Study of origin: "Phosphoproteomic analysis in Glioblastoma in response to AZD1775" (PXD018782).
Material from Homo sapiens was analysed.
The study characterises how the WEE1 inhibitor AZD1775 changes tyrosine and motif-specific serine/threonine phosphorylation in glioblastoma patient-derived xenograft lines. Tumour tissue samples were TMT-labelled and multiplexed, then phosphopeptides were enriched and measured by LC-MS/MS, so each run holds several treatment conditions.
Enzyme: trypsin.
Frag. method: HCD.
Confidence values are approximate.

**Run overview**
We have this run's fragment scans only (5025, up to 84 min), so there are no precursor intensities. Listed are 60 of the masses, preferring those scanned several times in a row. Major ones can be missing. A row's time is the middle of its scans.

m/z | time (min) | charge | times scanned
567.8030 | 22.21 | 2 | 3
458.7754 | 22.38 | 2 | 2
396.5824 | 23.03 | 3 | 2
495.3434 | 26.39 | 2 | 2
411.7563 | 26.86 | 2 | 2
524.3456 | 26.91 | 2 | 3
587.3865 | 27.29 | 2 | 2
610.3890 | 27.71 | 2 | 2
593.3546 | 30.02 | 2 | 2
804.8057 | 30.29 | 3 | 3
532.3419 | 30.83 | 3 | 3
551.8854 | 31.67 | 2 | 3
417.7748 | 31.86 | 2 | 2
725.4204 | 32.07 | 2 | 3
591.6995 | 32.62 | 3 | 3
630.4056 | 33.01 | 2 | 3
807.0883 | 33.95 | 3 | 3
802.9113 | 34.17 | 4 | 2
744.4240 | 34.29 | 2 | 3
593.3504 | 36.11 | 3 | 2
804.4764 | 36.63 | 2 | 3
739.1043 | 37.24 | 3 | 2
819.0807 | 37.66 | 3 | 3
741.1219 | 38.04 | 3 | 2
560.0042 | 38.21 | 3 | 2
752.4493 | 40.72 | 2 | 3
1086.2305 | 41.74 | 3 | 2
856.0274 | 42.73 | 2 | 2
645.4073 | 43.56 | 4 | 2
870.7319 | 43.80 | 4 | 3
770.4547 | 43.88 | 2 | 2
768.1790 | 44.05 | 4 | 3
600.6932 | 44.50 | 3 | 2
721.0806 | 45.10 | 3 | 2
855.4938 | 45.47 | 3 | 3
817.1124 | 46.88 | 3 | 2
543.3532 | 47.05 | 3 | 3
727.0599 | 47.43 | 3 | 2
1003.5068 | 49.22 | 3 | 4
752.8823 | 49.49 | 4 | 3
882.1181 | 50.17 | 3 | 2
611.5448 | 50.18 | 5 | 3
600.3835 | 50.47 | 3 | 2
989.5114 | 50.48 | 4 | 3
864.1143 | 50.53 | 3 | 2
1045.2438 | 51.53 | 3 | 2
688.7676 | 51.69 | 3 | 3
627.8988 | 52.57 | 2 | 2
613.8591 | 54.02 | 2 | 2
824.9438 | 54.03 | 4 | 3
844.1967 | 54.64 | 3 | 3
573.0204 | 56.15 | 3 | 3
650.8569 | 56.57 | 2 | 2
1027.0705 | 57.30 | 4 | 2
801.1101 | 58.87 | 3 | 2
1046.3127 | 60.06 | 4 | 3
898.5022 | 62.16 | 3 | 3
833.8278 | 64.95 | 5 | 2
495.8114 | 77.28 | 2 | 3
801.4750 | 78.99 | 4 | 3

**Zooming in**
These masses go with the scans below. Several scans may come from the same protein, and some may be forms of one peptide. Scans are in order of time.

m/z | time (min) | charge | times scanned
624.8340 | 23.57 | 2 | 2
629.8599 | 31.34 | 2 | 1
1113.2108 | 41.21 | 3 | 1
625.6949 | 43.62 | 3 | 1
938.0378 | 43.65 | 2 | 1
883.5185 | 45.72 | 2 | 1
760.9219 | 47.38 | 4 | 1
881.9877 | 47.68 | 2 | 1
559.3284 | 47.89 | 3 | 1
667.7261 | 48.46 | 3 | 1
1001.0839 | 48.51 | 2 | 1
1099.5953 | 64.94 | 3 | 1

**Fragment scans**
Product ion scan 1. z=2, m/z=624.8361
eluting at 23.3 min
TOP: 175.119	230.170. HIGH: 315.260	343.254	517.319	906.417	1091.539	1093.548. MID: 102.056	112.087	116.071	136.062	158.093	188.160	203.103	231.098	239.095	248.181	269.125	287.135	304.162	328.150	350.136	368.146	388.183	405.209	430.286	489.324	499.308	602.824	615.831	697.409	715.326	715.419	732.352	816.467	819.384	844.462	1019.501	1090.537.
Ion assignments:
175.119 y1
304.162 y2
405.209 y3
732.352 y6
819.384 y7
906.417 y8
343.254 b1
430.286 b2
517.319 b3
715.419 b5
844.462 b6
158.093 y1-NH3
287.135 y2-NH3
388.183 y3-NH3
715.326 y6-NH3
499.308 b3-H2O
697.409 b5-H2O
315.260 a1
489.324 a3
816.467 a6
615.831 precursor-H2O 2+
203.103 int. TE-CO
231.098 int. TE
328.150 int. PTE
102.056 imm E
112.087 imm R-NH3
230.170 tag ion
Assignment: (tmt)-ISSPTETER, probability 99%
Protein: Protein S100-A11 (S100A11, P31949)

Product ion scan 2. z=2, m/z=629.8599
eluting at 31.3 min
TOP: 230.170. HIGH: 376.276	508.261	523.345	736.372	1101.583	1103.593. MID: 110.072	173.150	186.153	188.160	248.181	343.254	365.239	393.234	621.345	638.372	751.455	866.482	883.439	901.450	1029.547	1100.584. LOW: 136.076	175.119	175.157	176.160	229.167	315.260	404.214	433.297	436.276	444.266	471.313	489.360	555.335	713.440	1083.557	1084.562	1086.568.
Ion assignments:
175.119 y1
638.372 y5
751.455 y6
866.482 y7
393.234 b1
508.261 b2
621.345 b3
365.239 a1
110.072 imm H
136.076 imm Y
230.170 tag ion
Assignment: (tmt)-YDLVVHQR, probability 95%
Protein: Zinc finger protein 544 (ZNF544, Q6NX49)

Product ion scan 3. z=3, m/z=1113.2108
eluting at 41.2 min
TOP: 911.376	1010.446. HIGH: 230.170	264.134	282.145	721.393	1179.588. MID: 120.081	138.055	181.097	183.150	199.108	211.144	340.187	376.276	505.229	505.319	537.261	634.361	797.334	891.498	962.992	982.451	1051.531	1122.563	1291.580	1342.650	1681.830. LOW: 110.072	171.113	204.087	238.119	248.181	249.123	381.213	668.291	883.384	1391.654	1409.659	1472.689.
Ion assignments:
376.276 y1
505.319 y2
634.361 y3
721.393 y4
891.498 y6
1051.531 y7
1122.563 y8
1179.588 y9
1342.650 y10
1681.830 y13
505.229 b2
668.291 b3
797.334 b4
911.376 b5
1010.446 b6
1291.580 b9-H2O
883.384 a5
982.451 a6
171.113 int. GL
181.097 int. PT-H2O
183.150 int. PL-CO
199.108 int. PT
211.144 int. PL
249.123 int. FT
340.187 int. PLE
120.081 imm F
230.170 tag ion
Assignment: (tmt)-C(cam)DYENVPTTVFTPLEYGAC(cam)GLSEEK(tmt), probability 99%
Protein: Thioredoxin reductase 1, cytoplasmic (TXNRD1, Q16881)

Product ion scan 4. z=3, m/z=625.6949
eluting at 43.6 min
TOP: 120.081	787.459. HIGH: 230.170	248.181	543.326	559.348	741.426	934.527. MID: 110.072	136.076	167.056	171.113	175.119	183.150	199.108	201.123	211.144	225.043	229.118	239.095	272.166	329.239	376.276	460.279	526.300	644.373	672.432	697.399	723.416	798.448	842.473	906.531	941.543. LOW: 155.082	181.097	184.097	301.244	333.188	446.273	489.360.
Ion assignments:
175.119 y1
333.188 y3
446.273 y4
543.326 y5
272.166 y5 2+
644.373 y6
741.426 y7
842.473 y8
941.543 y9
329.239 b1
460.279 b2
559.348 b3
672.432 b4
787.459 b5
934.527 b6
526.300 y5-NH3
723.416 y7-H2O
301.244 a1
906.531 a6
171.113 int. LG
181.097 int. TP-H2O
183.150 int. PL-CO
199.108 int. TP
201.123 int. VT
211.144 int. PL
229.118 int. LD
120.081 imm F
230.170 tag ion
Assignment: (tmt)-VMVLDFVTPTPLGTR, probability 99%
Protein: Thioredoxin reductase 1, cytoplasmic (TXNRD1, Q16881)

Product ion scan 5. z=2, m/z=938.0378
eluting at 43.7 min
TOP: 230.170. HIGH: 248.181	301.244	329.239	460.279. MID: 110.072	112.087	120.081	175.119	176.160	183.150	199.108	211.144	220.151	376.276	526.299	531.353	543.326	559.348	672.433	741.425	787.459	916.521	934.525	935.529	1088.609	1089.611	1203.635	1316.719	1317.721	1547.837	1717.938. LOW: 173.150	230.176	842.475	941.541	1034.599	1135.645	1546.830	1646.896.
Same neutral mass as scan 4, at another charge and at about the same time. Shared peaks include scan 4's b4, b5, b6, y1, y5, y7, y8 and y9.
Ion assignments:
175.119 y1
543.326 y5
741.425 y7
842.475 y8
941.541 y9
1088.609 y10
1203.635 y11
1316.719 y12
1546.830 y14
329.239 b1
460.279 b2
559.348 b3
672.433 b4
787.459 b5
934.525 b6
526.299 y5-NH3
916.521 b6-H2O
301.244 a1
531.353 a3
183.150 int. PL-CO
199.108 int. TP
211.144 int. PL
112.087 imm R-NH3
120.081 imm F
230.170 tag ion
935.529 b6 isotope
1089.611 y10 isotope
1317.721 y12 isotope
Assignment: (tmt)-VMVLDFVTPTPLGTR, probability 99%
Protein: Thioredoxin reductase 1, cytoplasmic (TXNRD1, Q16881)

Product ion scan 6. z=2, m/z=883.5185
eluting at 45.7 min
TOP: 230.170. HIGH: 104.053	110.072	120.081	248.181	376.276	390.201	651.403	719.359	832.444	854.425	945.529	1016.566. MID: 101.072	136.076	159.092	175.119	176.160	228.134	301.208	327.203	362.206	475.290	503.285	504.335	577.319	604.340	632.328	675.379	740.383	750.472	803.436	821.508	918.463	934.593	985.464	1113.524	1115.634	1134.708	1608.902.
Ion assignments:
376.276 y1
504.335 y2
651.403 y3
750.472 y4
821.508 y5
934.593 y6
1134.708 y8
390.201 b1
503.285 b2
632.328 b3
719.359 b4
832.444 b5
945.529 b6
1016.566 b7
1115.634 b8
362.206 a1
475.290 a2
101.072 imm Q
120.081 imm F
230.170 tag ion
Assignment: (tmt)-C(cam)IESLIAVFQK(tmt), probability 99%
Protein: Protein S100-A11 (S100A11, P31949)

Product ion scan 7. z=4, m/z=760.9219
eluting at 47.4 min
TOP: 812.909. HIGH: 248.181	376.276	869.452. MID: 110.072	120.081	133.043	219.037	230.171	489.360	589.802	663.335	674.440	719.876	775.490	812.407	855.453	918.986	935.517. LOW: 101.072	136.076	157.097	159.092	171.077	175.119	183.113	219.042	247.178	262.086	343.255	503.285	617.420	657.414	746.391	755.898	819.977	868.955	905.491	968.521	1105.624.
Ion assignments: none made
Assignment: no reliable match

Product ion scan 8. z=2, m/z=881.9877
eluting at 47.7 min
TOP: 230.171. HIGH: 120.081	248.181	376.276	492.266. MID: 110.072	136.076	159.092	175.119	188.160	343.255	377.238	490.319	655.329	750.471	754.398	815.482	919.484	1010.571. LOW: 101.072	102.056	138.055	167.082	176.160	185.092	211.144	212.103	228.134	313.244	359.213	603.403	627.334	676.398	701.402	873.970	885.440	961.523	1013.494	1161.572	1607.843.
Ion assignments:
376.276 y1
490.319 y2
603.403 y3
750.471 y4
377.238 b1
492.266 b2
655.329 b3
754.398 b4
885.440 b5
1013.494 b6
627.334 a3
228.134 int. LN
101.072 imm Q
120.081 imm F
136.076 imm Y
230.171 tag ion
Assignment: (tmt)-FDYVMQFLNK(tmt), probability 99%
Protein: Glutaminase kidney isoform, mitochondrial (GLS, O94925)

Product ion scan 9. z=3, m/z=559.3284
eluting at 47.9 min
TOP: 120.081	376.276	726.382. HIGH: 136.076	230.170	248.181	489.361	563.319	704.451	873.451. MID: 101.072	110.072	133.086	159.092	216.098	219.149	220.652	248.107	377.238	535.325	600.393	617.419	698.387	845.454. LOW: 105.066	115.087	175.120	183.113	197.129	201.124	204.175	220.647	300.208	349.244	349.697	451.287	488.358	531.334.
Ion assignments:
376.276 y1
489.361 y2
617.419 y3
704.451 y4
377.238 b1
563.319 b2
726.382 b3
873.451 b4
600.393 y3-NH3
349.244 a1
535.325 a2
698.387 a3
845.454 a4
216.098 int. SQ
101.072 imm Q
120.081 imm F
136.076 imm Y
159.092 imm W
230.170 tag ion
Assignment: (tmt)-FWYFVSQLK(tmt), probability 99%
Protein: Large ribosomal subunit protein eL20 (RPL18A, Q02543)

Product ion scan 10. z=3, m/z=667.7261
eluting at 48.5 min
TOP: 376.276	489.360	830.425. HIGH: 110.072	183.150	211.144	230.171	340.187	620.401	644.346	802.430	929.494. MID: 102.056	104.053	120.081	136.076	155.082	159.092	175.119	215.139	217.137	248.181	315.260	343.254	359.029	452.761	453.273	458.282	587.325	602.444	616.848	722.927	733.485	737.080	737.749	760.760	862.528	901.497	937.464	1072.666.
Ion assignments:
376.276 y1
489.360 y2
620.401 y3
733.485 y4
862.528 y5
1072.666 y7
343.254 b1
458.282 b2
587.325 b3
644.346 b4
830.425 b5
929.494 b6
315.260 a1
802.430 a5
901.497 a6
183.150 int. PL-CO
211.144 int. PL
340.187 int. PLE
453.273 int. PLEI
102.056 imm E
104.053 imm M
159.092 imm W
230.171 tag ion
Assignment: (tmt)-LDEGWVPLEIMIK(tmt), probability 99%
Protein: Lupus La protein (SSB, P05455)

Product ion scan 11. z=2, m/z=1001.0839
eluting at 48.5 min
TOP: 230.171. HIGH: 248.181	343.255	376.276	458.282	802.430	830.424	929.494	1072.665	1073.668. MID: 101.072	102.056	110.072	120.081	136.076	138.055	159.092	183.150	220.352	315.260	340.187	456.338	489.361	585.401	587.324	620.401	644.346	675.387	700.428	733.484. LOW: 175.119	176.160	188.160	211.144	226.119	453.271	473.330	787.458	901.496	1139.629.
The same neutral mass as scan 10, in a different charge state and at about the same time. Shared peaks include scan 10's b4, b5, b6, y1, y2, y3, y4 and y7.
Ion assignments:
376.276 y1
489.361 y2
620.401 y3
733.484 y4
1072.665 y7
343.255 b1
458.282 b2
587.324 b3
644.346 b4
830.424 b5
929.494 b6
1139.629 b8
315.260 a1
802.430 a5
901.496 a6
183.150 int. PL-CO
211.144 int. PL
340.187 int. PLE
453.271 int. PLEI
102.056 imm E
159.092 imm W
230.171 tag ion
1073.668 y7 isotope
Assignment: (tmt)-LDEGWVPLEIMIK(tmt), probability 99%
Protein: Lupus La protein (SSB, P05455)

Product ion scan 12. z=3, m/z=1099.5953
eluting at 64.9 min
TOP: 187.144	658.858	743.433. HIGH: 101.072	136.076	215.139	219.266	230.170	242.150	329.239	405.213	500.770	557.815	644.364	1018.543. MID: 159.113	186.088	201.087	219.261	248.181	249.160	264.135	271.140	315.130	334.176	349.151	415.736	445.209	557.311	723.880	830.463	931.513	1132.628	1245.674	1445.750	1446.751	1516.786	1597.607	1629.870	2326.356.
Ion assignments:
329.239 b1
644.364 b4
743.433 b5
830.463 b6
931.513 b7
1018.543 b8
1245.674 b10
1445.750 b12
1516.786 b13
1629.870 b14
271.140 int. QAA
315.130 int. NAE
334.176 int. GYL
349.151 int. QGY
405.213 int. LQY
101.072 imm Q
136.076 imm Y
230.170 tag ion
1446.751 b12 isotope
Assignment: (tmt)-VPSMVSTSLNAEALQYLQGYLQAASVTLL, probability 90%
Protein: Exportin-2 (CSE1L, P55060)

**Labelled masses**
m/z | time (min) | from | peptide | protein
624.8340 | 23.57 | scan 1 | (tmt)-ISSPTETER | S100A11
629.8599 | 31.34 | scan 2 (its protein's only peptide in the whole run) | (tmt)-YDLVVHQR | ZNF544 (rests on one peptide)
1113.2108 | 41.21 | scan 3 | (tmt)-C(cam)DYENVPTTVFTPLEYGAC(cam)GLSEEK(tmt) | TXNRD1
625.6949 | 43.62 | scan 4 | (tmt)-VMVLDFVTPTPLGTR | TXNRD1
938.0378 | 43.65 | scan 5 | (tmt)-VMVLDFVTPTPLGTR | TXNRD1
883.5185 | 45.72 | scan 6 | (tmt)-C(cam)IESLIAVFQK(tmt) | S100A11
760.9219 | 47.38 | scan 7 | unknown | -
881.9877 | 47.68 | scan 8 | (tmt)-FDYVMQFLNK(tmt) | GLS
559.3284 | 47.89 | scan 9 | (tmt)-FWYFVSQLK(tmt) | RPL18A
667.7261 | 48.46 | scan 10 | (tmt)-LDEGWVPLEIMIK(tmt) | SSB
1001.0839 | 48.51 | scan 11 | (tmt)-LDEGWVPLEIMIK(tmt) | SSB
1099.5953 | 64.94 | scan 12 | (tmt)-VPSMVSTSLNAEALQYLQGYLQAASVTLL | CSE1L

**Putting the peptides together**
- Scans 1 and 6: 2 peptides of Protein S100-A11 (S100A11, P31949). These scans cover residues 4-23 of its 105 residues.
- Scans 3, 4 and 5: 2 peptides of Thioredoxin reductase 1, cytoplasmic (TXNRD1, Q16881). These scans cover residues 188-202 and 515-539 of its 649 residues.